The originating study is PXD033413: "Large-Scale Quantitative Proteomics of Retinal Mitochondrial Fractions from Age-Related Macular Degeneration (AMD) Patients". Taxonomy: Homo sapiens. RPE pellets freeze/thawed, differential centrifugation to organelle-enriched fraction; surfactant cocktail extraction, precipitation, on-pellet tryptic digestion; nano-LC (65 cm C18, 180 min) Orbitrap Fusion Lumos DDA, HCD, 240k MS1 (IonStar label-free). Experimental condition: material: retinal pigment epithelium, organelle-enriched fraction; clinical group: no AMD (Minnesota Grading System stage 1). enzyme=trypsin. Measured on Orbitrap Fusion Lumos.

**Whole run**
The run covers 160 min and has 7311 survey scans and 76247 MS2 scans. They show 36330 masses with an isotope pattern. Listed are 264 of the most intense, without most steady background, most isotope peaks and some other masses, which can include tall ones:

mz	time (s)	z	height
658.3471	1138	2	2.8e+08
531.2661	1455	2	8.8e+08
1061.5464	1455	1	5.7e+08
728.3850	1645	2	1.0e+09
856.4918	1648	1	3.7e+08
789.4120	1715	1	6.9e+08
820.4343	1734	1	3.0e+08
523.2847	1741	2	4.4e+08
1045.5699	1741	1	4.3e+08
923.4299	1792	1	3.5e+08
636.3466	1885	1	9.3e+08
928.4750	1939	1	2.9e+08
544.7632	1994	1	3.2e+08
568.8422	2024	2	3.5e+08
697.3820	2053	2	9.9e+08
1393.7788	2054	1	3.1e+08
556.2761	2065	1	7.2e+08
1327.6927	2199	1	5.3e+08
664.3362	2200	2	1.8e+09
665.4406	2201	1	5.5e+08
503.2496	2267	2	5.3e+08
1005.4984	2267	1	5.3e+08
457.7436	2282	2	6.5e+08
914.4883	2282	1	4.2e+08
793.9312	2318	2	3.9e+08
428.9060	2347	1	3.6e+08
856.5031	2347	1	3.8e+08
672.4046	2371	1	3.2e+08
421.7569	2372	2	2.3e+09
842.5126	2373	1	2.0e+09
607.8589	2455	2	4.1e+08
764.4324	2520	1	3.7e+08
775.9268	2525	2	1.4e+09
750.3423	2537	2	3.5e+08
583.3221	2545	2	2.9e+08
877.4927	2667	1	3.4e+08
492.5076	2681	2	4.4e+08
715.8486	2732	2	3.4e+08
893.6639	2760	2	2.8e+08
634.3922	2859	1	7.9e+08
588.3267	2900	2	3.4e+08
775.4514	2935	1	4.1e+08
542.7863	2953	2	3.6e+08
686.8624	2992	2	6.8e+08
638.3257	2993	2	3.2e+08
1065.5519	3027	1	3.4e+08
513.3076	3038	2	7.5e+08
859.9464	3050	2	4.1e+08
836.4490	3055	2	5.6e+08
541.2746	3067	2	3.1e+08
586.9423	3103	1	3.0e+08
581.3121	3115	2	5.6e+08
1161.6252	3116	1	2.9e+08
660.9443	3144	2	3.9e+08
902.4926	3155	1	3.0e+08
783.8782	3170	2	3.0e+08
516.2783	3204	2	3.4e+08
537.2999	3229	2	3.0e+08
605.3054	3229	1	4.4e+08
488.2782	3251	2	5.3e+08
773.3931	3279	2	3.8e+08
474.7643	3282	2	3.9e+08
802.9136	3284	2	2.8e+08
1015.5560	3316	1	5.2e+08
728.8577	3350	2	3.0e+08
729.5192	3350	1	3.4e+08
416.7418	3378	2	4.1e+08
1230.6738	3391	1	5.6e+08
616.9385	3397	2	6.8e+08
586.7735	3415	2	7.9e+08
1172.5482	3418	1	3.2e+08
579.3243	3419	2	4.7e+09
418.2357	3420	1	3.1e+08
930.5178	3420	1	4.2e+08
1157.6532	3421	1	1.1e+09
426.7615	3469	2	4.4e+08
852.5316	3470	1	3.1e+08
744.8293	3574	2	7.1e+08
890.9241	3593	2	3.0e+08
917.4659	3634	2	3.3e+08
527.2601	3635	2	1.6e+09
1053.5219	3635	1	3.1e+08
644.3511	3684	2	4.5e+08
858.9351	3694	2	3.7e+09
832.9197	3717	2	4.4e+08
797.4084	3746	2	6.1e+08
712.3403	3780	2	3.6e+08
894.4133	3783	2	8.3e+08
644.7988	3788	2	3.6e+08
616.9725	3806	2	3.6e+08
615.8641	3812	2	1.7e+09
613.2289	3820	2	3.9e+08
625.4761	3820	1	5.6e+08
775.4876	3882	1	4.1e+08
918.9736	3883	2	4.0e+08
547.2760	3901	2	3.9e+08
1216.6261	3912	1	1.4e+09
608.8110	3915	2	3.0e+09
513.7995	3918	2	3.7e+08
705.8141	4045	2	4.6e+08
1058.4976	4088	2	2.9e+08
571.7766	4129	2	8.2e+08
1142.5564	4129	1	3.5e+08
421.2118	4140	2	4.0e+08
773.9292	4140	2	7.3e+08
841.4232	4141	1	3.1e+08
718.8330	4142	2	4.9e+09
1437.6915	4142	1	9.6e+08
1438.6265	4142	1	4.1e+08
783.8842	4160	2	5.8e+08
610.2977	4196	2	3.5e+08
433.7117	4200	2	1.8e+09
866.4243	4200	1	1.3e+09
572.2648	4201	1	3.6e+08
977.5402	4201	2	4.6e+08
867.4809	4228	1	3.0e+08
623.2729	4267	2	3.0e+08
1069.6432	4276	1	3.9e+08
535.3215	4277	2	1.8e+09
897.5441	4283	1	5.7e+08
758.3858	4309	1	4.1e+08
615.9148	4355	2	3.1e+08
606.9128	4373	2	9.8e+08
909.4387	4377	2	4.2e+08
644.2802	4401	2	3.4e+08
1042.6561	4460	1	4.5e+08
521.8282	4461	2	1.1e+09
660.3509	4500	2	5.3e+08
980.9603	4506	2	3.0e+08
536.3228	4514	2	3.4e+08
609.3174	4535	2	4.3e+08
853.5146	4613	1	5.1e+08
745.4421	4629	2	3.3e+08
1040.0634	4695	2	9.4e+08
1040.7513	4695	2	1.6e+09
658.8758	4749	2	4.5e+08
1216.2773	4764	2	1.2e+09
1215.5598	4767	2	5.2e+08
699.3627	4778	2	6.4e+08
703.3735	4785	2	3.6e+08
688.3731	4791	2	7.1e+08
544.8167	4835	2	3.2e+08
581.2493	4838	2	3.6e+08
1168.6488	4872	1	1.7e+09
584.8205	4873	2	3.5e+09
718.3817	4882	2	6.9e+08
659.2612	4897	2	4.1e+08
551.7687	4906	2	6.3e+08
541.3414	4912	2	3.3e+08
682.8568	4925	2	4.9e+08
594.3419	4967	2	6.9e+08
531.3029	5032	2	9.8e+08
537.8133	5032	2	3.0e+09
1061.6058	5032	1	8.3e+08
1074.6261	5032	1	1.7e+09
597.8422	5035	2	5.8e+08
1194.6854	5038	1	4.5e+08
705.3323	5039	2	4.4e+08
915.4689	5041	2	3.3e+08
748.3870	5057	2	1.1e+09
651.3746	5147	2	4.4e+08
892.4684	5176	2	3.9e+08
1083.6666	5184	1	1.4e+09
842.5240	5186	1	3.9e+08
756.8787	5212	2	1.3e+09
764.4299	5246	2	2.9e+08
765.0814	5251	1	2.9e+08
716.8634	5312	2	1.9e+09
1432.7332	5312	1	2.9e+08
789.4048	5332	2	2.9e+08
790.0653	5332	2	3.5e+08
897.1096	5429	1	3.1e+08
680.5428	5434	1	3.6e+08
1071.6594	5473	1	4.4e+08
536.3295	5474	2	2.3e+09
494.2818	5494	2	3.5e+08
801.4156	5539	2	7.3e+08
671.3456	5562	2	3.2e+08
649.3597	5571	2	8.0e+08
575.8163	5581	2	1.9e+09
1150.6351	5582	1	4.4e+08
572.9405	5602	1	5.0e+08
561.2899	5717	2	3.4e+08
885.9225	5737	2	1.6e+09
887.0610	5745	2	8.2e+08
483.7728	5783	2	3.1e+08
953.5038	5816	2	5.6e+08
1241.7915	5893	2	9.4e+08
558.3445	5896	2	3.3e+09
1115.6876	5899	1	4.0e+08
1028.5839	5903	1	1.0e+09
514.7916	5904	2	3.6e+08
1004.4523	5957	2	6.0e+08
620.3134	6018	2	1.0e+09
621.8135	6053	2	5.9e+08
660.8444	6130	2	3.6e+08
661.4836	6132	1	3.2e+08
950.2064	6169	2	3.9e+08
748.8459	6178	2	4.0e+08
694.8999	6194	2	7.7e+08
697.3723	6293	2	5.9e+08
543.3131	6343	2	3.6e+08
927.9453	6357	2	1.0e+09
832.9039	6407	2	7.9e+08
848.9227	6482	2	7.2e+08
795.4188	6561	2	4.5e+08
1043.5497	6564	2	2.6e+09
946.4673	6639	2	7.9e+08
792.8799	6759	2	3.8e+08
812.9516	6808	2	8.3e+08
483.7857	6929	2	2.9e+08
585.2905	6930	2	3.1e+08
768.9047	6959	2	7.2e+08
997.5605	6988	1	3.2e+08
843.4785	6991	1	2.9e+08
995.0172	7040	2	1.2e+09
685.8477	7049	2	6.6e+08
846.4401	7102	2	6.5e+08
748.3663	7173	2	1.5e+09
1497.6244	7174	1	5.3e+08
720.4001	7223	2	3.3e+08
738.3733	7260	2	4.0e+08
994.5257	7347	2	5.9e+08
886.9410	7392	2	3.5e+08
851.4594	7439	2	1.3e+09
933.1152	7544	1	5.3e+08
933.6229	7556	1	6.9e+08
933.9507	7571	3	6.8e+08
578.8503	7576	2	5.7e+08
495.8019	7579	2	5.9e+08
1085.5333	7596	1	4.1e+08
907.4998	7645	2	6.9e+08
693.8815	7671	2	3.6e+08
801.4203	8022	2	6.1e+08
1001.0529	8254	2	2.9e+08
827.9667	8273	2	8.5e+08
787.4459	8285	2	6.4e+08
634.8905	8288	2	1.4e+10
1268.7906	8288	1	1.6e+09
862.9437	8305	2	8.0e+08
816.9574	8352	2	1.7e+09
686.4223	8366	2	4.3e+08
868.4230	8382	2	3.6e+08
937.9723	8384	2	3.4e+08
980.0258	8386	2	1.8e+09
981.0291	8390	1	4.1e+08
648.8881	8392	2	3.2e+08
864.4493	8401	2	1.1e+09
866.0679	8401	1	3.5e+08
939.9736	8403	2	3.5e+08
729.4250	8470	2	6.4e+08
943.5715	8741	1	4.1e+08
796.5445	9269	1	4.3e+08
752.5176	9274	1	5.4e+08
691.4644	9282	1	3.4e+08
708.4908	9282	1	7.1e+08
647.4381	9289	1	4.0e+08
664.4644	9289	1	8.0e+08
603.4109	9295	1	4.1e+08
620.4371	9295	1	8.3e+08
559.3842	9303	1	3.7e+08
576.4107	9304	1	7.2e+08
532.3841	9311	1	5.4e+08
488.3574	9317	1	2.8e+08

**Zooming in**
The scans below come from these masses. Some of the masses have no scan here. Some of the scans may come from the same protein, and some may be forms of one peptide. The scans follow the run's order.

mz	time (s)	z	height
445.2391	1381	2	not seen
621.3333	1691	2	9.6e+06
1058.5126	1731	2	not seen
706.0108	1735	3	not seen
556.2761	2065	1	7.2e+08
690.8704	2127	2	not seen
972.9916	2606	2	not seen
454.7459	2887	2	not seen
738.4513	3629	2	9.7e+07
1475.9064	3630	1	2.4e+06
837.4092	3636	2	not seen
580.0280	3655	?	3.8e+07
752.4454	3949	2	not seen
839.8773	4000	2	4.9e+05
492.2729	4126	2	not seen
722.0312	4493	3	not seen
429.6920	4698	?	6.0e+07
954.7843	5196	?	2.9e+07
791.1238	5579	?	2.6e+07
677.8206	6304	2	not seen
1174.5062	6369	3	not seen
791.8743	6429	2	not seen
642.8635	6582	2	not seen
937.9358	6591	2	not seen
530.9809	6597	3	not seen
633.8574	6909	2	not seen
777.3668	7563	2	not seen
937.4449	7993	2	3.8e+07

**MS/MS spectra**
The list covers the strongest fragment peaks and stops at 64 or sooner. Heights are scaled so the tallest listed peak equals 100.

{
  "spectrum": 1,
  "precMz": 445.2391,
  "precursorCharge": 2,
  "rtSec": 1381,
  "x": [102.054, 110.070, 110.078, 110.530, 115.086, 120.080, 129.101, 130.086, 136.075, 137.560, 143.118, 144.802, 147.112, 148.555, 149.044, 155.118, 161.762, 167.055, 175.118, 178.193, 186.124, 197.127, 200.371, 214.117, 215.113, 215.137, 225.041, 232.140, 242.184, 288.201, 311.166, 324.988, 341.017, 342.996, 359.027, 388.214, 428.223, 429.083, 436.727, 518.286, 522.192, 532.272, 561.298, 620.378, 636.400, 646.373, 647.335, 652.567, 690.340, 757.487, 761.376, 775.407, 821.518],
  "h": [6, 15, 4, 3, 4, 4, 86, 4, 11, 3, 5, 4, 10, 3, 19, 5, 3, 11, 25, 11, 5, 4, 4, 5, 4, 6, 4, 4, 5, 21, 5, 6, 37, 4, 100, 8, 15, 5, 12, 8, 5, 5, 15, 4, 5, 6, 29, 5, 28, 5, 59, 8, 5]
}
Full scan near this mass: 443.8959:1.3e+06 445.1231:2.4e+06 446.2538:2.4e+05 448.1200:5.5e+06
Best match: KAEEKER, 90%
Source protein: Leucine-rich repeat-containing protein 59 (LRRC59, Q96AG4) (or a close relative)
Annotation: {"immonium E": 102.054, "y1+": 175.118, "b3-H2O+": 311.166, "p-NH3++": 436.727, "y4+": 561.298, "y5+": 690.340, "y6+": 761.376}

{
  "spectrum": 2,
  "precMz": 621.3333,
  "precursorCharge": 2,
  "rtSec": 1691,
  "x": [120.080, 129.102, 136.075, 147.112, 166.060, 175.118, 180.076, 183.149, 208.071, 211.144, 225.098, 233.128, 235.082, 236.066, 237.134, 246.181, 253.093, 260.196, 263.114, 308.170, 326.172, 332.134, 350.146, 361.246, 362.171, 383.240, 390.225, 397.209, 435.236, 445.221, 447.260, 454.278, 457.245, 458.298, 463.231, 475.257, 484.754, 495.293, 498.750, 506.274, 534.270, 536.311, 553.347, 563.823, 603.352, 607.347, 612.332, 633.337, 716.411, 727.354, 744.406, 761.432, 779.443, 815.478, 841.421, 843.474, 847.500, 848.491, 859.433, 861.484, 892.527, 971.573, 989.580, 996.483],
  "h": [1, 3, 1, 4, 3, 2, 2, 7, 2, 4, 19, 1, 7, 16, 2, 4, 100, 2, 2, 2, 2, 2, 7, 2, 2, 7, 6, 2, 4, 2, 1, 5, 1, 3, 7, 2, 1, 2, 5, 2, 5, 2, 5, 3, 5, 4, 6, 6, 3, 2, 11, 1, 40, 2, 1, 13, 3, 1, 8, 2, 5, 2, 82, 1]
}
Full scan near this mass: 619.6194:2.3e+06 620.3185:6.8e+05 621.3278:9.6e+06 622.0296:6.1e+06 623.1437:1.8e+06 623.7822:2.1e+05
Best match: DHPLPEVAHVK, 99%
Source protein: Cytochrome c oxidase subunit 4 isoform 1, mitochondrial (COX4I1, P13073)
Annotation: {"y1-H2O+": 129.102, "y1+": 147.112, "internal PL-CO": 183.149, "internal PL": 211.144, "a2+": 225.098, "b2-H2O+": 235.082, "internal HV": 237.134, "y2+": 246.181, "b2+": 253.093, "internal VAH": 308.170, "internal PEV": 326.172, "b3-H2O+": 332.134, "b3+": 350.146, "y3+": 383.240, "y7++": 390.225, "internal PEVA": 397.209, "a4+": 435.236, "b4-H2O+": 445.221, "y4+": 454.278, "b4+": 463.231, "y9++": 495.293, "b9++": 498.750, "internal PEVAH": 534.270, "internal PLPEV": 536.311, "y5+": 553.347, "y10++": 563.823, "internal PLPEVA": 607.347, "p-H2O++": 612.332, "internal PEVAHV": 633.337, "y7-H2O+": 761.432, "y7+": 779.443, "b8-H2O+": 841.421, "b8+": 859.433, "y8+": 892.527, "y9-H2O+": 971.573, "y9+": 989.580, "b9+": 996.483}

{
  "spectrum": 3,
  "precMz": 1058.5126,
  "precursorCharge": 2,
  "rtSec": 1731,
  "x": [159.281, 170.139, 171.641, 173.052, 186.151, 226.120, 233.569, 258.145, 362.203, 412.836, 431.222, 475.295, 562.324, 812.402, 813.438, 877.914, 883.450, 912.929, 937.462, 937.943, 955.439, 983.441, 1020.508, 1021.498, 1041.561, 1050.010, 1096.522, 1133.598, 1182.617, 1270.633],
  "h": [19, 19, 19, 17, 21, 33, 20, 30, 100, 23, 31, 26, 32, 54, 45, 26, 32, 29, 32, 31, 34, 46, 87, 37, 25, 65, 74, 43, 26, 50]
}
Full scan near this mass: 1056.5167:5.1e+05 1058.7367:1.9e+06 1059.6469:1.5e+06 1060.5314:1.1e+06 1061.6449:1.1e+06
Best match: NKNEC[+57.0215]SLHIHASYSISQK, 99%
Source protein: Sortilin (SORT1, Q99523)
Annotation: {"b2-NH3+": 226.120, "y2-NH3+": 258.145, "y3+": 362.203, "y4+": 475.295, "y5+": 562.324, "y7+": 812.402, "b15++": 877.914, "y8+": 883.450, "b16-NH3++": 912.929, "y16++": 937.462, "a8+": 955.439, "b8+": 983.441, "y9+": 1020.508, "p-NH3++": 1050.010, "b9+": 1096.522, "y10+": 1133.598, "y11+": 1270.633}

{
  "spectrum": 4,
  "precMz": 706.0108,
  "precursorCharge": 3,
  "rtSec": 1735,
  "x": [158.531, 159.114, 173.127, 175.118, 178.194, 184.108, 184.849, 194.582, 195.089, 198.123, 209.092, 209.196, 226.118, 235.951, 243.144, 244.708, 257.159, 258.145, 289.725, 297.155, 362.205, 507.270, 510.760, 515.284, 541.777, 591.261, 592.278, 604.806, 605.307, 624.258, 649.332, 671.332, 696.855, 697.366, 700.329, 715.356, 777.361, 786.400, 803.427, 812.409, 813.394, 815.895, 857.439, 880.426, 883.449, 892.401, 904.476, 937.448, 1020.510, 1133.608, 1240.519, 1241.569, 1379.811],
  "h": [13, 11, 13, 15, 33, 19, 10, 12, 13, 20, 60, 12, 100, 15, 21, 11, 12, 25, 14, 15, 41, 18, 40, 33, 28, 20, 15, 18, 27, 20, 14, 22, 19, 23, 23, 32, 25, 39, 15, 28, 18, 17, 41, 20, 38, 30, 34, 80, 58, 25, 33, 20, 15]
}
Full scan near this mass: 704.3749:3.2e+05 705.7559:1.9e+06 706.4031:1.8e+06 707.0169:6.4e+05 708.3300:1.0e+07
Same neutral mass as scan 3, in a different charge state and at about the same time. Shared peaks include scan 3's y3+, y7+, y8+, y9+, y10+ and y16++.
Best match: NKNEC[+57.0215]SLHIHASYSISQK, 90%
Source protein: Sortilin (SORT1, Q99523)
Annotation: {"b2-NH3+": 226.118, "b2+": 243.144, "y2-H2O+": 257.159, "y2-NH3+": 258.145, "y3+": 362.205, "y9++": 510.760, "p-NH3+++": 700.329, "y7+": 812.409, "y14++": 815.895, "y15++": 880.426, "y8+": 883.449, "y16++": 937.448, "y9+": 1020.510, "y10+": 1133.608}

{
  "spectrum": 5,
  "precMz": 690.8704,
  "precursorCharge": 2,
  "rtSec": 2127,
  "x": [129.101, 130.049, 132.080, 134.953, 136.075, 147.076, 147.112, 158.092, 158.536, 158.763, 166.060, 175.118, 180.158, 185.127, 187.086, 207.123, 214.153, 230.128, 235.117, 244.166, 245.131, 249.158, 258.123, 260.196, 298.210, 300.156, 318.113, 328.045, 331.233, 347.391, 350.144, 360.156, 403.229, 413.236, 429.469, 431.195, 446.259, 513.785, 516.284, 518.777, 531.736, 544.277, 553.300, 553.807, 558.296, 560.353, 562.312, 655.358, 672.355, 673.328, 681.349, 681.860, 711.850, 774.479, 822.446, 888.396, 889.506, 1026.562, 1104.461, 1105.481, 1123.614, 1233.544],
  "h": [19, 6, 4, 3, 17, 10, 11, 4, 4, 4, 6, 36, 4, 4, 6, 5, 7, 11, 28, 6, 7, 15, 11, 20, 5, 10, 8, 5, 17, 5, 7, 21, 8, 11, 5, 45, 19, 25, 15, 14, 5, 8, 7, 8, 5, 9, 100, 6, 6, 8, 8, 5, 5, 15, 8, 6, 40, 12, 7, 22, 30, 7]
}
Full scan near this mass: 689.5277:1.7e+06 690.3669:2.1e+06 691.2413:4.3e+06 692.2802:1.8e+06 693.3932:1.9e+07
Best match: AWPHDTIGSLKR, 99%
Source protein: Transmembrane and ubiquitin-like domain-containing protein 1 (TMUB1, Q9BVT8)
Annotation: {"y1-NH3+": 158.092, "y1+": 175.118, "internal PH-CO": 207.123, "a2+": 230.128, "internal PH": 235.117, "b2+": 258.123, "internal PHD": 350.144, "y9++": 513.785, "y10-H2O++": 553.300, "y10-H2O++ M+1": 553.807, "y5+": 560.353, "y10++": 562.312, "y11++": 655.358, "p-H2O++": 681.860, "y7+": 774.479, "y8+": 889.506, "y9+": 1026.562, "y10+": 1123.614}

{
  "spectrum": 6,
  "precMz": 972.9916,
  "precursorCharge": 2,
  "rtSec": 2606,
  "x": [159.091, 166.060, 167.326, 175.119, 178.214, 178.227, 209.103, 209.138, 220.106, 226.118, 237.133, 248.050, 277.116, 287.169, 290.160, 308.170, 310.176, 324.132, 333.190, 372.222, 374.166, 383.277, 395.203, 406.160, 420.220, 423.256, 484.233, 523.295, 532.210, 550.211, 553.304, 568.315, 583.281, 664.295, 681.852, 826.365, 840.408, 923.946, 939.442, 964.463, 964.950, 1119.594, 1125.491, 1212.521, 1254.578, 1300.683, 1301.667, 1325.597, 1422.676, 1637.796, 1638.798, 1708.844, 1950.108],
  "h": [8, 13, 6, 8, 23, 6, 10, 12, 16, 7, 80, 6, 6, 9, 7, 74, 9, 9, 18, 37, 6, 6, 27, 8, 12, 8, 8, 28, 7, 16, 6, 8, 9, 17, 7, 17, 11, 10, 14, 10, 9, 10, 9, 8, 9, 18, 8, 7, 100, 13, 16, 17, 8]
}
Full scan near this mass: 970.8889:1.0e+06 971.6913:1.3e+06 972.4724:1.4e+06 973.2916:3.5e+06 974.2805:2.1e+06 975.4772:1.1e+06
Best match: VHASKPASEVINEYSWK, 99%
Source protein: Vesicle transport protein USE1 (USE1, Q9NZ43)
Annotation: {"immonium W": 159.091, "internal HA": 209.103, "a2+": 209.138, "b2+": 237.133, "internal ASK": 287.169, "b3-H2O+": 290.160, "b3+": 308.170, "y2+": 333.190, "b4+": 395.203, "y3+": 420.220, "internal PASEV": 484.233, "b5+": 523.295, "y4+": 583.281, "b13++": 681.852, "y6+": 826.365, "y7+": 939.442, "p-NH3++": 964.463, "b11+": 1119.594, "y10+": 1254.578, "y12+": 1422.676, "y14+": 1637.796, "y14+ M+1": 1638.798, "y15+": 1708.844}

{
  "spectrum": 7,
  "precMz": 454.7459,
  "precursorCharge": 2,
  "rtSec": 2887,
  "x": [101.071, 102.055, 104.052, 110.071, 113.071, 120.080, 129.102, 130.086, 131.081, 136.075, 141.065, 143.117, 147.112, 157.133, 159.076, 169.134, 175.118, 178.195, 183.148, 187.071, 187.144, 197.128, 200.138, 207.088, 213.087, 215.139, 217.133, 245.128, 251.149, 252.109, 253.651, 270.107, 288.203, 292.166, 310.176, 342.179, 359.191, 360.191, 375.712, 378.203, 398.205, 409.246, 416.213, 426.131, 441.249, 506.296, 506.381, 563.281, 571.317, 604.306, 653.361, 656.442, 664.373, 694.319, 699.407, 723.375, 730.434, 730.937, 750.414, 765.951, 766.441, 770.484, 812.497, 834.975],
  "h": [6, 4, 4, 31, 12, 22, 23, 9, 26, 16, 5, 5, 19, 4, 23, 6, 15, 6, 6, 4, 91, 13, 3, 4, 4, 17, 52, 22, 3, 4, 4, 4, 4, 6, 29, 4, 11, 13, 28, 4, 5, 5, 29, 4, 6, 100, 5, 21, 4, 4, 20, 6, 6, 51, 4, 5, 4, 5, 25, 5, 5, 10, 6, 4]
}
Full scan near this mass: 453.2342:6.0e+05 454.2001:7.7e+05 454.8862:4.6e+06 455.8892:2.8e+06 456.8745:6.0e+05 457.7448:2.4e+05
Best match: ASPFPVYK, 99%
Source protein: Contactin-1 (CNTN1, Q12860)
Annotation: {"immonium F": 120.080, "y1-H2O+": 129.102, "y1-NH3+": 130.086, "a2+": 131.081, "immonium Y": 136.075, "b2-H2O+": 141.065, "y1+": 147.112, "b2+": 159.076, "y4++": 253.651, "y2-H2O+": 292.166, "y2+": 310.176, "internal PFP": 342.179, "internal PVY": 360.191, "y6++": 375.712, "y3+": 409.246, "internal PFPV": 441.249, "y4+": 506.296, "y5+": 653.361, "y6+": 750.414}

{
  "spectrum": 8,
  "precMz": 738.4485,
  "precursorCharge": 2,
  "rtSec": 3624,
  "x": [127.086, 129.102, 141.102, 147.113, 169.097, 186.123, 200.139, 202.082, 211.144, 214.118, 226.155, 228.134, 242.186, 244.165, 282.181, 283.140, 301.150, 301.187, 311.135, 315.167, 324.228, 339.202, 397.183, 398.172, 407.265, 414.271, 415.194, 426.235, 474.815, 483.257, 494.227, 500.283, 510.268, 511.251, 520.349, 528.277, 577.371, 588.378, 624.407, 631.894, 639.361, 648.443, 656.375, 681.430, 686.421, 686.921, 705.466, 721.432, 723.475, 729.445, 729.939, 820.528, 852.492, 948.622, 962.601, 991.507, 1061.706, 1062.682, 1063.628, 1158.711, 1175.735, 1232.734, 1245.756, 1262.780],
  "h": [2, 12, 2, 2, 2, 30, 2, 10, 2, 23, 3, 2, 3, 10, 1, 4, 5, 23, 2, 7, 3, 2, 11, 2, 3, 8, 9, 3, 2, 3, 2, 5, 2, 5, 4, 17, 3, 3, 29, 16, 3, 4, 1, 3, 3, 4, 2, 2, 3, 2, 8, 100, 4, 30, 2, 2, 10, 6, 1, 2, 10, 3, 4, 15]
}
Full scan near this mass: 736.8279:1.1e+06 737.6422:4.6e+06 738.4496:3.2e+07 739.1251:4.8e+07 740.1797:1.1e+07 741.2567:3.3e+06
Best match: NVSNLKPVPLIGPK, 99%
Source protein: Saccharopine dehydrogenase-like oxidoreductase (SCCPDH, Q8NBX0)
Annotation: {"y1-H2O+": 129.102, "y1+": 147.113, "a2+": 186.123, "internal NL-CO": 200.139, "internal SN": 202.082, "internal PL": 211.144, "b2+": 214.118, "y2-H2O+": 226.155, "internal NL": 228.134, "internal LK": 242.186, "y2+": 244.165, "b3-H2O+": 283.140, "b3+": 301.150, "y3+": 301.187, "internal SNL": 315.167, "internal PLI": 324.228, "b4-H2O+": 397.183, "internal PVPL": 407.265, "y4+": 414.271, "b4+": 415.194, "y9++": 474.815, "a5+": 500.283, "b5-H2O+": 510.268, "b5-NH3+": 511.251, "internal PVPLI": 520.349, "b5+": 528.277, "internal PVPLIG": 577.371, "y11++": 588.378, "y6+": 624.407, "y12++": 631.894, "b6+": 656.375, "y13++": 681.430, "y7+": 723.475, "p-H2O++": 729.445, "p-NH3++": 729.939, "y8+": 820.528, "b8+": 852.492, "y9+": 948.622, "y10+": 1061.706, "b12+": 1232.734, "y12-NH3+": 1245.756, "y12+": 1262.780}

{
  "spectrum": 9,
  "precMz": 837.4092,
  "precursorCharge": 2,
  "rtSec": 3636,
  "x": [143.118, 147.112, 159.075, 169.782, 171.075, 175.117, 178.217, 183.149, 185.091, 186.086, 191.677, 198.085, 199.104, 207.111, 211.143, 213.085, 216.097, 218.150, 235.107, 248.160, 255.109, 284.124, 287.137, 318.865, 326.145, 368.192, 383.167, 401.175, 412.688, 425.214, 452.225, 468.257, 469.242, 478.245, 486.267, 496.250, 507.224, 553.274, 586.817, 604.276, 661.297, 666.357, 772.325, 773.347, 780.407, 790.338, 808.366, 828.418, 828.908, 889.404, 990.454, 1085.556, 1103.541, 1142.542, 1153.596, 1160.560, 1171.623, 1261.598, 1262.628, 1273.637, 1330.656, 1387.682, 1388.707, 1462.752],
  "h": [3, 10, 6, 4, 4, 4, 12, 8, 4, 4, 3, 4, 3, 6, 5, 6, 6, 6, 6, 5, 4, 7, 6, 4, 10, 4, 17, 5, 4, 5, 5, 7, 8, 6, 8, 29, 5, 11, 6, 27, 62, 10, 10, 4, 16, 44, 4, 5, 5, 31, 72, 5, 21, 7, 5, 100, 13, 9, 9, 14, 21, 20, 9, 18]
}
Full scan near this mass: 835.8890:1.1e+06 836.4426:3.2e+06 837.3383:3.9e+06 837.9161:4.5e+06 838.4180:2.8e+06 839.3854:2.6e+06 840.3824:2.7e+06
Best match: GAGTGGLGLTVEGPC[+57.0215]EAK, 99%
Source protein: Filamin-B (FLNB, O75369) (or a close relative)
Annotation: {"y1+": 147.112, "internal GT": 159.075, "b3+": 186.086, "internal GTG-H2O": 198.085, "internal GTG": 216.097, "y2+": 218.150, "internal EGP": 284.124, "b4+": 287.137, "b5-H2O+": 326.145, "b6-H2O+": 383.167, "b6+": 401.175, "b7-H2O+": 496.250, "y4+": 507.224, "b8-H2O+": 553.274, "y5+": 604.276, "y6+": 661.297, "b9-H2O+": 666.357, "y7-H2O+": 772.325, "y7+": 790.338, "p-H2O++": 828.418, "p-NH3++": 828.908, "y8+": 889.404, "y9+": 990.454, "y10+": 1103.541, "y11-H2O+": 1142.542, "y11+": 1160.560, "y12+": 1273.637, "y13+": 1330.656, "y14+": 1387.682}

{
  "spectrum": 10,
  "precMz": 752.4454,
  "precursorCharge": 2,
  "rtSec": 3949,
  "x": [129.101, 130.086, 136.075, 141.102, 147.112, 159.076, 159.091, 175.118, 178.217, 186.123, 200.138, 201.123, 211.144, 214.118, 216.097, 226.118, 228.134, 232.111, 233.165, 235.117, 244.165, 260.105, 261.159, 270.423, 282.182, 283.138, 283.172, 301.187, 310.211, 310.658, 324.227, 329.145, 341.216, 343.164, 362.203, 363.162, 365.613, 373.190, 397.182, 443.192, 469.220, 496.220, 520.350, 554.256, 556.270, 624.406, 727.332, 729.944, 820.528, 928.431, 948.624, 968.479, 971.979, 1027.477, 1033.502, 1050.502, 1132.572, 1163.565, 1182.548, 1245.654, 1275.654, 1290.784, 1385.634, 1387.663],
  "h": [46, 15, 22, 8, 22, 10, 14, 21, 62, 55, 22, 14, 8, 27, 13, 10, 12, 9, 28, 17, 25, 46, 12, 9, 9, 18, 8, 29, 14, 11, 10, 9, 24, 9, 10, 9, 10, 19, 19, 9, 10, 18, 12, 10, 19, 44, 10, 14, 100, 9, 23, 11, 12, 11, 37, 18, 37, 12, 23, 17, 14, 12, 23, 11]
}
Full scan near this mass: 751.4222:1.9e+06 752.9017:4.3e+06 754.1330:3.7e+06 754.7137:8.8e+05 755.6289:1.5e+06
Relative to scan 8, the neutral mass is about 27.99 Da heavier. Recurring here: that scan's b2+, y1+, y2+, y3+, y6+, y8+ and y9+. Moved by the same mass: that scan's b3+ to 329.145, b4+ to 443.192, b5+ to 556.270, y12+ to 1290.784.
Best match: NVS[+27.9949]NLKPVPLIGPK, 85%
Source protein: Saccharopine dehydrogenase-like oxidoreductase (SCCPDH, Q8NBX0)
Annotation: {"y1-H2O+": 129.101, "y1-NH3+": 130.086, "y1+": 147.112, "a2+": 186.123, "b2+": 214.118, "y2+": 244.165, "y3+": 301.187, "internal VPL": 310.211, "internal PLI": 324.227, "b3+": 329.145, "b4+": 443.192, "internal PVPLI": 520.350, "b5+": 556.270, "y6+": 624.406, "y8+": 820.528, "y9+": 948.624, "y12+": 1290.784}

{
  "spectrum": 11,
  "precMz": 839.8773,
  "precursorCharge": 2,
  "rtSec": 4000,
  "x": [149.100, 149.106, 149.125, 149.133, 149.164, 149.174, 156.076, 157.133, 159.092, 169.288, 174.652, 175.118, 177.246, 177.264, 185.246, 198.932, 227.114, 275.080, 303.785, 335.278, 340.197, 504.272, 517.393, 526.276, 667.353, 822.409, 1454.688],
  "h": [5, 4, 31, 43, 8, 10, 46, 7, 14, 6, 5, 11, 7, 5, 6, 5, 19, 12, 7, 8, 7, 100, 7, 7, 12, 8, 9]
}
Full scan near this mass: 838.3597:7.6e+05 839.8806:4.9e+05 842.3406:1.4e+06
Best match: NC[+57.0215]EEKDYTIWLAH, 90%
Source protein: Sortilin (SORT1, Q99523)
Annotation: {"y1+": 156.076, "immonium W": 159.092, "y2+": 227.114, "b2+": 275.080, "y3+": 340.197, "y4+": 526.276}

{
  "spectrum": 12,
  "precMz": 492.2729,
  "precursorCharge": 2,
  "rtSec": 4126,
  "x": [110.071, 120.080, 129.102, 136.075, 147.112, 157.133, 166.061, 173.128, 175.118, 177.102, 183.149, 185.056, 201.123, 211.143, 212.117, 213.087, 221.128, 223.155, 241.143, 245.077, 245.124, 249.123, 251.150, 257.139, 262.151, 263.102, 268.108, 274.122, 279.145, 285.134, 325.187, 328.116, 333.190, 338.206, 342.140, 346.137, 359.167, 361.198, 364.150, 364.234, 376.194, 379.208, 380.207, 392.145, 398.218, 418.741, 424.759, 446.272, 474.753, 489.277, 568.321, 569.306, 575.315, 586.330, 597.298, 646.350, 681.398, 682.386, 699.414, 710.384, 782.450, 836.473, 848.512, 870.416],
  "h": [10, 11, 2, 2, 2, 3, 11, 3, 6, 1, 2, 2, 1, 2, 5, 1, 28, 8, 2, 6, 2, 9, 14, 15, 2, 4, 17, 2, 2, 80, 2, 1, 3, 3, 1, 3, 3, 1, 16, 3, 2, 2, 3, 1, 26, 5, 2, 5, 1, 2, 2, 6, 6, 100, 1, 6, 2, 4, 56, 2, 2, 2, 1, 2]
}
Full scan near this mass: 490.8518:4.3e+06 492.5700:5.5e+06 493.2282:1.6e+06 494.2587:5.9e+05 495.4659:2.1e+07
Best match: FHLPINSR, 99%
Source protein: Transmembrane emp24 domain-containing protein 10 (TMED10, P49755)
Annotation: {"immonium H": 110.071, "immonium F": 120.080, "y1+": 175.118, "internal LP-CO": 183.149, "internal LP": 211.143, "internal HL-CO": 223.155, "y2-NH3+": 245.124, "internal HL": 251.150, "a2+": 257.139, "y2+": 262.151, "b2+": 285.134, "internal PIN": 325.187, "y3-NH3+": 359.167, "y3+": 376.194, "b3-H2O+": 380.207, "b3+": 398.218, "y7++": 418.741, "y4+": 489.277, "y5-H2O+": 568.321, "y5-NH3+": 569.306, "y5+": 586.330, "y6-H2O+": 681.398, "y6-NH3+": 682.386, "y6+": 699.414, "y7+": 836.473}

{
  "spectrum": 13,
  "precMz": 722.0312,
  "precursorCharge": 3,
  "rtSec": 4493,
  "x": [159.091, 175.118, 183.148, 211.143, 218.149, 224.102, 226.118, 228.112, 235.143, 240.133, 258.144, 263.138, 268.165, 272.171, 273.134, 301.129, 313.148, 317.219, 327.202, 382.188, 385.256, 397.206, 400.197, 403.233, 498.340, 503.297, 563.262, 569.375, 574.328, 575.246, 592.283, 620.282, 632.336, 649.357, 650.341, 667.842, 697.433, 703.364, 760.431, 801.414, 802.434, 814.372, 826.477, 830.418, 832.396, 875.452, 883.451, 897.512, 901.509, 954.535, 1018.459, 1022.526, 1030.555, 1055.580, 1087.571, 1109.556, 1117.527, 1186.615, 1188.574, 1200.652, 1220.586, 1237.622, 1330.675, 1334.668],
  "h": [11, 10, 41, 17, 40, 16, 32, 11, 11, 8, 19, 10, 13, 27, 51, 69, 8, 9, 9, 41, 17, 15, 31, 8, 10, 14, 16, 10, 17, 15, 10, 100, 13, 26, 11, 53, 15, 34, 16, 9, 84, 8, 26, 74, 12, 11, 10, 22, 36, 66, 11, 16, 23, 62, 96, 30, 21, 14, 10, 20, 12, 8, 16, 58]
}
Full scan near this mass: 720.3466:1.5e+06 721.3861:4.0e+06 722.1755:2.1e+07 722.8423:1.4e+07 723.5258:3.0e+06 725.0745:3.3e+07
Best match: HYVYGPLPQSFDKEWVAK, 99%
Source protein: Cytochrome c oxidase subunit 4 isoform 1, mitochondrial (COX4I1, P13073)
Annotation: {"immonium W": 159.091, "internal PL-CO": 183.148, "internal PL": 211.143, "y2+": 218.149, "internal PQ": 226.118, "internal YV-CO": 235.143, "internal YV": 263.138, "internal GPL": 268.165, "a2+": 273.134, "b2+": 301.129, "internal PQS": 313.148, "y3+": 317.219, "b3-H2O+": 382.188, "b3+": 400.197, "y4+": 503.297, "b4+": 563.262, "internal PQSFD": 575.246, "a5+": 592.283, "b5+": 620.282, "y5+": 632.336, "y11++": 667.842, "y6+": 760.431, "y14++": 801.414, "b7+": 830.418, "y7+": 875.452, "y8+": 1022.526, "y9+": 1109.556, "y10-NH3+": 1220.586, "y10+": 1237.622, "y11+": 1334.668}
Further peaks fit a co-eluting peptide: IGSMTGAEQALLPR [z=2] - y1+ 175.118, b3+ 258.144, y2+ 272.171, y3+ 385.256, y4+ 498.340, y5+ 569.375, y6+ 697.433, y7+ 826.477, y8+ 897.512, y9+ 954.535, y10+ 1055.580, y11+ 1186.615, y13+ 1330.675

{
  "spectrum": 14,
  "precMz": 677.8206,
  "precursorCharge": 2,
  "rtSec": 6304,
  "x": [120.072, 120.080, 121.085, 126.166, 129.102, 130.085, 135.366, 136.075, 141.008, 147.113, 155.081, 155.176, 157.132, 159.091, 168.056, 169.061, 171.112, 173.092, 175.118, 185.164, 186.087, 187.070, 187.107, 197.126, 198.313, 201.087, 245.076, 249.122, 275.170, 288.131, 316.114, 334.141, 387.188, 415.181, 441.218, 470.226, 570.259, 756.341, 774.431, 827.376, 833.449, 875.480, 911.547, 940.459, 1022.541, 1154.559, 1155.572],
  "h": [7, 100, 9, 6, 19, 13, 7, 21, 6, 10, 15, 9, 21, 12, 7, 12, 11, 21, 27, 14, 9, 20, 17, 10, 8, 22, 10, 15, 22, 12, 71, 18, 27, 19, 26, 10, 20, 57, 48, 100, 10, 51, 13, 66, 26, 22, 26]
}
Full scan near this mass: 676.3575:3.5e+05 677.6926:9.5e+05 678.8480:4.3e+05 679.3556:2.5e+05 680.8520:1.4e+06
Best match: AEDVLAWEHER, 99%
Source protein: BOS complex subunit NCLN (NCLN, Q969V3)
Annotation: {"immonium W": 159.091, "a2+": 173.092, "y1+": 175.118, "b2+": 201.087, "internal ED": 245.076, "b3+": 316.114, "a4+": 387.188, "b4+": 415.181, "y3+": 441.218, "y4+": 570.259, "y5+": 756.341, "y6+": 827.376, "y7+": 940.459, "y9+": 1154.559, "y9+ M+1": 1155.572}

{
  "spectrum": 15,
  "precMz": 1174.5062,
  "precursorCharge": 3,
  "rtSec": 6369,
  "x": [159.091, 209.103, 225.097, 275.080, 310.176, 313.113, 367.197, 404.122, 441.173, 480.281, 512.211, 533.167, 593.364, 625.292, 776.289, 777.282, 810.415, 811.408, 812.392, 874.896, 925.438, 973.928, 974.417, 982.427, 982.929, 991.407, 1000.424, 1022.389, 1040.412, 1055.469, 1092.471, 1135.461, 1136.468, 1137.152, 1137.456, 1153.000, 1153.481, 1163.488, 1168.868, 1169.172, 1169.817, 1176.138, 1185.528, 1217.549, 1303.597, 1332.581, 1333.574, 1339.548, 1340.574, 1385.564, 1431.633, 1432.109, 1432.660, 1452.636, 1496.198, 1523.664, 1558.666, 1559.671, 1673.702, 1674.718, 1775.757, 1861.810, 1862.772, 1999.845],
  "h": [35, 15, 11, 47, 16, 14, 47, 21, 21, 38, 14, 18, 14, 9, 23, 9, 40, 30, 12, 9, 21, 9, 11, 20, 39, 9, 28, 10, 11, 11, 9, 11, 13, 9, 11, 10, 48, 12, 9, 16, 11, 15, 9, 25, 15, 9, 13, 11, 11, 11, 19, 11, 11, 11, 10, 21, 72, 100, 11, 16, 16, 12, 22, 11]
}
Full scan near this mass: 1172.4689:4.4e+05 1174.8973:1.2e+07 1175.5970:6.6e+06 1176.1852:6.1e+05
Best match: NC[+57.0215]EEKDYTIWLAHSTDPEDYEDGC[+57.0215]ILGYK, 99%
Source protein: Sortilin (SORT1, Q99523)
Annotation: {"immonium W": 159.091, "internal AH": 209.103, "internal HS": 225.097, "b2+": 275.080, "y2+": 310.176, "y3+": 367.197, "b3+": 404.122, "internal HSTD": 441.173, "y4+": 480.281, "b4+": 533.167, "y5+": 593.364, "b6+": 776.289, "y7+": 810.415, "y8+": 925.438, "b16-NH3++": 973.928, "b16++": 982.427, "b16++ M+1": 982.929, "y17-NH3++": 991.407, "b8-H2O+": 1022.389, "b8+": 1040.412, "b9-H2O+": 1135.461, "b9-NH3+": 1136.468, "b19++": 1153.000, "b9+": 1153.481, "y10+": 1217.549, "y11+": 1332.581, "y11+ M+1": 1333.574, "b10+": 1339.548, "b11+": 1452.636, "b12+": 1523.664, "y13+": 1558.666, "y13+ M+1": 1559.671, "y14+": 1673.702, "y14+ M+1": 1674.718}

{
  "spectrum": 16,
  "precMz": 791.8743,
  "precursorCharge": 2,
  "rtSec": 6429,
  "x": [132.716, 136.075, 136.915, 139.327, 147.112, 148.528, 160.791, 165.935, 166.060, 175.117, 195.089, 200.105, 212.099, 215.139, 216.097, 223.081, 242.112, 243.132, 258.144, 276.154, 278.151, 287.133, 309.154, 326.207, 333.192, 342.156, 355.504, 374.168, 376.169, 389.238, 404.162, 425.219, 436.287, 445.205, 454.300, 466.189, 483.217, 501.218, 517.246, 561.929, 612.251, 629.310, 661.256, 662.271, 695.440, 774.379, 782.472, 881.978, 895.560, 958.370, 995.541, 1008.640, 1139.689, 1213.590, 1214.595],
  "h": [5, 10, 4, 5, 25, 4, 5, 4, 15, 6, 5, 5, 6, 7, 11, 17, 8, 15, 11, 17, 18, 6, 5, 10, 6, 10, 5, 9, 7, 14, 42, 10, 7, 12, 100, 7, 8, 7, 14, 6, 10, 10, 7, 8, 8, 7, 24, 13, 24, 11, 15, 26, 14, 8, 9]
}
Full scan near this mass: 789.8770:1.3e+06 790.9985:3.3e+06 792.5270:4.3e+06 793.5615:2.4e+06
Best match: [+27.9949]-HGFNQQTLGFFMK, 90%
Source protein: CAAX prenyl protease 1 homolog (ZMPSTE24, O75844)
Annotation: {"y1+": 147.112, "b1+": 166.060, "b2+": 223.081, "y2+": 278.151, "a3+": 342.156, "y3+": 425.219, "b5+": 612.251, "y5+": 629.310, "y10+": 1213.590, "y10+ M+1": 1214.595}

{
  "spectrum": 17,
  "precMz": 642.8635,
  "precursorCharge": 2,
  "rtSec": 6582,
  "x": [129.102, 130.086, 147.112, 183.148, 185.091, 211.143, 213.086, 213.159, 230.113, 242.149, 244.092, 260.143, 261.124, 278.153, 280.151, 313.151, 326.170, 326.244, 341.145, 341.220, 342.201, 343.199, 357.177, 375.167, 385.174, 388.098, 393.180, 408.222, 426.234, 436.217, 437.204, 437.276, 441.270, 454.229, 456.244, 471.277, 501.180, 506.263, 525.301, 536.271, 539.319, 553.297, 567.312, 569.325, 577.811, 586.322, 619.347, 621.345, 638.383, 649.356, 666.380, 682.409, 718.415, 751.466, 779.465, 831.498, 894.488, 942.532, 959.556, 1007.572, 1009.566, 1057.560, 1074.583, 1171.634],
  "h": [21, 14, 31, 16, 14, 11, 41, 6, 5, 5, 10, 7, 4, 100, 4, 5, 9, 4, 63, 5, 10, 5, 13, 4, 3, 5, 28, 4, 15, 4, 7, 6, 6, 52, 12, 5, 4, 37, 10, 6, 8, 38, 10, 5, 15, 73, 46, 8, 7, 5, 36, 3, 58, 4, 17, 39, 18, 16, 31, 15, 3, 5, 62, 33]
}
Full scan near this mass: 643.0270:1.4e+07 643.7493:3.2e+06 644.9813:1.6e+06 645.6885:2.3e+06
Best match: IPDQLVILDMK, 99%
Source protein: Transmembrane emp24 domain-containing protein 10 (TMED10, P49755)
Annotation: {"y1-H2O+": 129.102, "y1-NH3+": 130.086, "y1+": 147.112, "a2+": 183.148, "internal PD-CO": 185.091, "b2+": 211.143, "internal PD": 213.086, "internal LV": 213.159, "internal QL": 242.149, "internal DQ": 244.092, "y2-H2O+": 260.143, "y2-NH3+": 261.124, "y2+": 278.153, "b3+": 326.170, "internal LVI": 326.244, "internal PDQ": 341.145, "internal QLV": 341.220, "internal ILD": 342.201, "internal DQL": 357.177, "y3-H2O+": 375.167, "y3+": 393.180, "a4+": 426.234, "b4-H2O+": 436.217, "b4-NH3+": 437.204, "internal VILD": 441.270, "b4+": 454.229, "internal DQLV": 456.244, "y8-H2O++": 471.277, "y4+": 506.263, "a5+": 539.319, "internal PDQLV": 553.297, "b5+": 567.312, "y10-NH3++": 577.811, "y10++": 586.322, "y5+": 619.347, "a6+": 638.383, "b6-NH3+": 649.356, "b6+": 666.380, "y6+": 718.415, "a7+": 751.466, "b7+": 779.465, "y7+": 831.498, "y8-NH3+": 942.532, "y8+": 959.556, "b9+": 1007.572, "y9-NH3+": 1057.560, "y9+": 1074.583, "y10+": 1171.634}

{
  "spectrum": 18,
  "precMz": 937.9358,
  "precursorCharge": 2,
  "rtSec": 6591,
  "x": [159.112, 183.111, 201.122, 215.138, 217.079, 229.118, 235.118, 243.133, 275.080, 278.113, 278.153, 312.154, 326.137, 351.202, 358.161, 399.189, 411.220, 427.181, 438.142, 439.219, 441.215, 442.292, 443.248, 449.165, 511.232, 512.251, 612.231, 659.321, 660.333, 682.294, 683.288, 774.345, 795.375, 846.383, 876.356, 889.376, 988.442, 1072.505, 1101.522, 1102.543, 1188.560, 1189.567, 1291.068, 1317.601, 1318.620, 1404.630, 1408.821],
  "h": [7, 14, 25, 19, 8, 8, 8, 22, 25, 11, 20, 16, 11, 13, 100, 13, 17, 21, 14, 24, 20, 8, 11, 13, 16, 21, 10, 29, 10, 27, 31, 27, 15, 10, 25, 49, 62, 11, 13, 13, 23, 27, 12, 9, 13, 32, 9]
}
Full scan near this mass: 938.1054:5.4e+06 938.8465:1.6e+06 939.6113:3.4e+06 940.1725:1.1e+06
Best match: LEDLSESIVN[+0.9840]DFAYMK, 99%
Source protein: Transmembrane emp24 domain-containing protein 10 (TMED10, P49755)
Annotation: {"internal LS-H2O": 183.111, "internal LS": 201.122, "a2+": 215.138, "internal DL": 229.118, "b2+": 243.133, "y2+": 278.153, "b3+": 358.161, "y3+": 441.215, "internal N[+0.9840]DFA": 449.165, "y4+": 512.251, "y5+": 659.321, "b7+": 774.345, "y7+": 889.376, "y8+": 988.442, "b10+": 1101.522, "y10+": 1188.560, "y10+ M+1": 1189.567, "y11+": 1317.601, "y12+": 1404.630}

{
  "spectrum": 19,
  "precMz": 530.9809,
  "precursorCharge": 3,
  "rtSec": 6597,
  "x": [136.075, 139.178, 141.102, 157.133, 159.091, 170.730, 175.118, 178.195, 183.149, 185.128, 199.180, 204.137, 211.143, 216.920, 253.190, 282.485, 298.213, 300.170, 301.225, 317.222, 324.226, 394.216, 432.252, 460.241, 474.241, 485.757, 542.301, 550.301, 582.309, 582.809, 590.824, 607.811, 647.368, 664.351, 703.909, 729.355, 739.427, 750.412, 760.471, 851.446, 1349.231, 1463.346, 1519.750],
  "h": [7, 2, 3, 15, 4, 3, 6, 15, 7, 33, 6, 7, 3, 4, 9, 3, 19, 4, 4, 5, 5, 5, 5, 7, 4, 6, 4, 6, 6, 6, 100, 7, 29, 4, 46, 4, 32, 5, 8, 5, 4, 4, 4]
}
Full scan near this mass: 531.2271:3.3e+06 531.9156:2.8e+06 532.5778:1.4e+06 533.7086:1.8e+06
Best match: IALLPLLQAETD[-18.0106]RR, 60% / IALLPLLQAET[-18.0106]DRR, 25% / IALLPLLQAE[-18.0106]TDRR, 5%
Source protein: NADH dehydrogenase [ubiquinone] 1 alpha subcomplex subunit 13 (NDUFA13, Q9P0J0)
Annotation (first sequence): {"a2+": 157.133, "y1+": 175.118, "internal LP-CO": 183.149, "b2+": 185.128, "internal LP": 211.143, "b3+": 298.213, "internal LLP": 324.226, "y8++": 485.757, "y9++": 542.301, "y10-NH3++": 582.309, "y10-NH3++ M+1": 582.809, "y10++": 590.824, "y11++": 647.368, "y12++": 703.909, "y6+": 729.355, "y13++": 739.427}

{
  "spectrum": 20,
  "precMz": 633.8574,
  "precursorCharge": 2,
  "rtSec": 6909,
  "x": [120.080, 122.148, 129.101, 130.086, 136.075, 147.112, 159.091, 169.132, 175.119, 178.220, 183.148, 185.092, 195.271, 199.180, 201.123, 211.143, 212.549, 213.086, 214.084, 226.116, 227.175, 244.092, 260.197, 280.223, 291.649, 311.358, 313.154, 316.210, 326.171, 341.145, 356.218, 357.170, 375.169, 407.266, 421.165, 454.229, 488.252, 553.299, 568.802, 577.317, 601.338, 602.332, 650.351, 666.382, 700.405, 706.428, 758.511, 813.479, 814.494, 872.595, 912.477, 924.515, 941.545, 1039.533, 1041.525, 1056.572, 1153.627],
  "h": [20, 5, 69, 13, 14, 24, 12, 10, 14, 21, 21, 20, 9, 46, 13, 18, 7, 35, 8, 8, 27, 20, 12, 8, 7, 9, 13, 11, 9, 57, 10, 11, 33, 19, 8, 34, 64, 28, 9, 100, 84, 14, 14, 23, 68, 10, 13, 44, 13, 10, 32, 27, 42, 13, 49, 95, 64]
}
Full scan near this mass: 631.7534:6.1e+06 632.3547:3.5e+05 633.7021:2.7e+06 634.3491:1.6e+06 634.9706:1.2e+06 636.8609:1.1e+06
Against scan 17, the neutral mass is about 18.01 Da lighter. Shared peaks include that scan's b2+, b3+, b4+, b6+ and y1+. Shifted by that mass: scan 17's y3+ to 375.169, y4+ to 488.252, y5+ to 601.338, y6+ to 700.405, y8+ to 941.545.
Best match: IPDQLVILD[-18.0106]MK, 85%
Source protein: Transmembrane emp24 domain-containing protein 10 (TMED10, P49755)
Annotation: {"y1-H2O+": 129.101, "y1-NH3+": 130.086, "y1+": 147.112, "a2+": 183.148, "internal PD-CO": 185.092, "internal IL-CO": 199.180, "b2+": 211.143, "internal PD": 213.086, "internal IL": 227.175, "internal DQ": 244.092, "b3+": 326.171, "internal PDQ": 341.145, "y3+": 375.169, "b4+": 454.229, "y4+": 488.252, "internal PDQLV": 553.299, "y10-NH3++": 568.802, "y10++": 577.317, "y5+": 601.338, "b6+": 666.382, "y6+": 700.405, "y8-NH3+": 924.515, "y8+": 941.545, "y9+": 1056.572, "y10+": 1153.627}

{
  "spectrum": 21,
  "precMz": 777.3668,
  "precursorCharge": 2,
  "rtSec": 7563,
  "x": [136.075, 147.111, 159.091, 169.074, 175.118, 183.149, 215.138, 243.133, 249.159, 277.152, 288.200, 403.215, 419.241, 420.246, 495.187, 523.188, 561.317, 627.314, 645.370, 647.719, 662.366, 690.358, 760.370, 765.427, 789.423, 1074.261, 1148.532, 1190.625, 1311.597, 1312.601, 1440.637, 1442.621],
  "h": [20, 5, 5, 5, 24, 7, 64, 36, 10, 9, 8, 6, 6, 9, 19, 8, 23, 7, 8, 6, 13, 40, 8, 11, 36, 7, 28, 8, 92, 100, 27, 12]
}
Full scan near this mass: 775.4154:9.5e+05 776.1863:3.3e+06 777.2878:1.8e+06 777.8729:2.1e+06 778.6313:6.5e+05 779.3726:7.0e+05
Best match: IEYD[-18.0106]DFVEC[+57.0215]LLR, 45% / IEYDD[-18.0106]FVEC[+57.0215]LLR, 45%
Source protein: NADH dehydrogenase [ubiquinone] iron-sulfur protein 5 (NDUFS5, O43920)
Annotation (first sequence): {"immonium Y": 136.075, "y1+": 175.118, "a2+": 215.138, "b2+": 243.133, "y2+": 288.200, "y4+": 561.317, "y5+": 690.358, "y6+": 789.423, "y9+": 1148.532, "y10+": 1311.597, "y10+ M+1": 1312.601, "y11+": 1440.637}

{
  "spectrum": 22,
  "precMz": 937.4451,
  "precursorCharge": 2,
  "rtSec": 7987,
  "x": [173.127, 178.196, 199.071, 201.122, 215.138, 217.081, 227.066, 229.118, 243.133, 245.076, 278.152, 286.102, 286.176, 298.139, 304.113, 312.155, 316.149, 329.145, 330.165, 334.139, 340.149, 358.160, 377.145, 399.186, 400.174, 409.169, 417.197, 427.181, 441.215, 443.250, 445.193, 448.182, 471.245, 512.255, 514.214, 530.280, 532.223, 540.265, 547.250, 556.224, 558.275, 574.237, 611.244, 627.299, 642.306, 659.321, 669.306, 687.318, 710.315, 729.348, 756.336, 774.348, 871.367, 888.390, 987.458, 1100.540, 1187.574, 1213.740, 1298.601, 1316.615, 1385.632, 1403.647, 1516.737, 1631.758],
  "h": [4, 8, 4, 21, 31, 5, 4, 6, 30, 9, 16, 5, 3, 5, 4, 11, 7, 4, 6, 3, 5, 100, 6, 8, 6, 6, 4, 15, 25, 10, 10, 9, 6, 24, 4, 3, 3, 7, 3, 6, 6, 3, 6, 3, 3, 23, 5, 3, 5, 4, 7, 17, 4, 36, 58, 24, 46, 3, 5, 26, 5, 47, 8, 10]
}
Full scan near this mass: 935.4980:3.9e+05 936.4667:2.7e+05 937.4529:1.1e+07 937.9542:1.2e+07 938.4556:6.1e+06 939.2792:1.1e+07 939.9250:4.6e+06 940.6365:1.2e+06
Against scan 18, the neutral mass is about 0.98 Da lighter. Shared peaks include scan 18's b2+, b3+, b7+, y2+, y3+, y4+ and y5+. Moved by the same mass: scan 18's b10+ to 1100.540, y7+ to 888.390, y8+ to 987.458, y10+ to 1187.574, y11+ to 1316.615.
Best match: LEDLSESIVNDFAYMK, 99%
Source protein: Transmembrane emp24 domain-containing protein 10 (TMED10, P49755)
Annotation: {"internal LS-CO": 173.127, "internal SE-H2O": 199.071, "internal LS": 201.122, "a2+": 215.138, "internal SE": 217.081, "internal ED-H2O": 227.066, "internal DL": 229.118, "b2+": 243.133, "internal ED": 245.076, "y2+": 278.152, "internal SES-H2O": 286.102, "internal DLS-H2O": 298.139, "internal SES": 304.113, "internal DLS": 316.149, "internal VND": 329.145, "a3+": 330.165, "internal DFA": 334.139, "b3-H2O+": 340.149, "b3+": 358.160, "internal NDF": 377.145, "internal LSES": 417.197, "y3+": 441.215, "a4+": 443.250, "internal EDLS": 445.193, "internal NDFA": 448.182, "b4+": 471.245, "y4+": 512.255, "a5+": 530.280, "b5-H2O+": 540.265, "b5+": 558.275, "y5+": 659.321, "b6-H2O+": 669.306, "b6+": 687.318, "b7-H2O+": 756.336, "b7+": 774.348, "y7-NH3+": 871.367, "y7+": 888.390, "y8+": 987.458, "b10+": 1100.540, "y10+": 1187.574, "y11-H2O+": 1298.601, "y11+": 1316.615, "y12-H2O+": 1385.632, "y12+": 1403.647, "y13+": 1516.737, "y14+": 1631.758}

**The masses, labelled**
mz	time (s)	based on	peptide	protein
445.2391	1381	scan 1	KAEEKER	LRRC59 (or a close relative)
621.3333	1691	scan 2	DHPLPEVAHVK	COX4I1
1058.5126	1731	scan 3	NKNEC[+57.0215]SLHIHASYSISQK	SORT1
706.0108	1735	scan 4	NKNEC[+57.0215]SLHIHASYSISQK	SORT1
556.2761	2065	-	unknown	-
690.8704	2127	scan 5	AWPHDTIGSLKR	TMUB1
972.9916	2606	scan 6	VHASKPASEVINEYSWK	USE1
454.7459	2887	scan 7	ASPFPVYK	CNTN1
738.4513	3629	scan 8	NVSNLKPVPLIGPK	SCCPDH
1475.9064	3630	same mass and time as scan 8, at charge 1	NVSNLKPVPLIGPK	SCCPDH
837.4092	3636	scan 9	GAGTGGLGLTVEGPC[+57.0215]EAK	FLNB (or a close relative)
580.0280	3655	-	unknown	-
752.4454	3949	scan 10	NVS[+27.9949]NLKPVPLIGPK	SCCPDH
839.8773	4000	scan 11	NC[+57.0215]EEKDYTIWLAH	SORT1
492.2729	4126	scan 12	FHLPINSR	TMED10
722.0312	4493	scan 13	HYVYGPLPQSFDKEWVAK	COX4I1
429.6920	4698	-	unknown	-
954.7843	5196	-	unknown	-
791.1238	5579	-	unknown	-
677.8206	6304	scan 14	AEDVLAWEHER	NCLN
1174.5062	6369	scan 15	NC[+57.0215]EEKDYTIWLAHSTDPEDYEDGC[+57.0215]ILGYK	SORT1
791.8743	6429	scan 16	[+27.9949]-HGFNQQTLGFFMK	ZMPSTE24
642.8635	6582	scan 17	IPDQLVILDMK	TMED10
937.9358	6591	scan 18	LEDLSESIVN[+0.9840]DFAYMK	TMED10
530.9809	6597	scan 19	IALLPLLQAETD[-18.0106]RR (site uncertain)	NDUFA13
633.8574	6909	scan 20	IPDQLVILD[-18.0106]MK	TMED10
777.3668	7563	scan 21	IEYD[-18.0106]DFVEC[+57.0215]LLR (site uncertain)	NDUFS5
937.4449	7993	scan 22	LEDLSESIVNDFAYMK	TMED10

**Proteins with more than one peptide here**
- Scans 2 and 13: 2 peptides of Cytochrome c oxidase subunit 4 isoform 1, mitochondrial (COX4I1, P13073). These scans cover residues 43-53 and 123-140 of its 169 residues.
- Scans 3, 4, 11 and 15: 3 peptides of Sortilin (SORT1, Q99523). These scans cover residues 454-471 and 611-639 of its 831 residues.
- Scans 12, 17, 18, 20 and 22: 3 peptides of Transmembrane emp24 domain-containing protein 10 (TMED10, P49755). These scans cover residues 34-41, 117-127 and 154-169 of its 219 residues.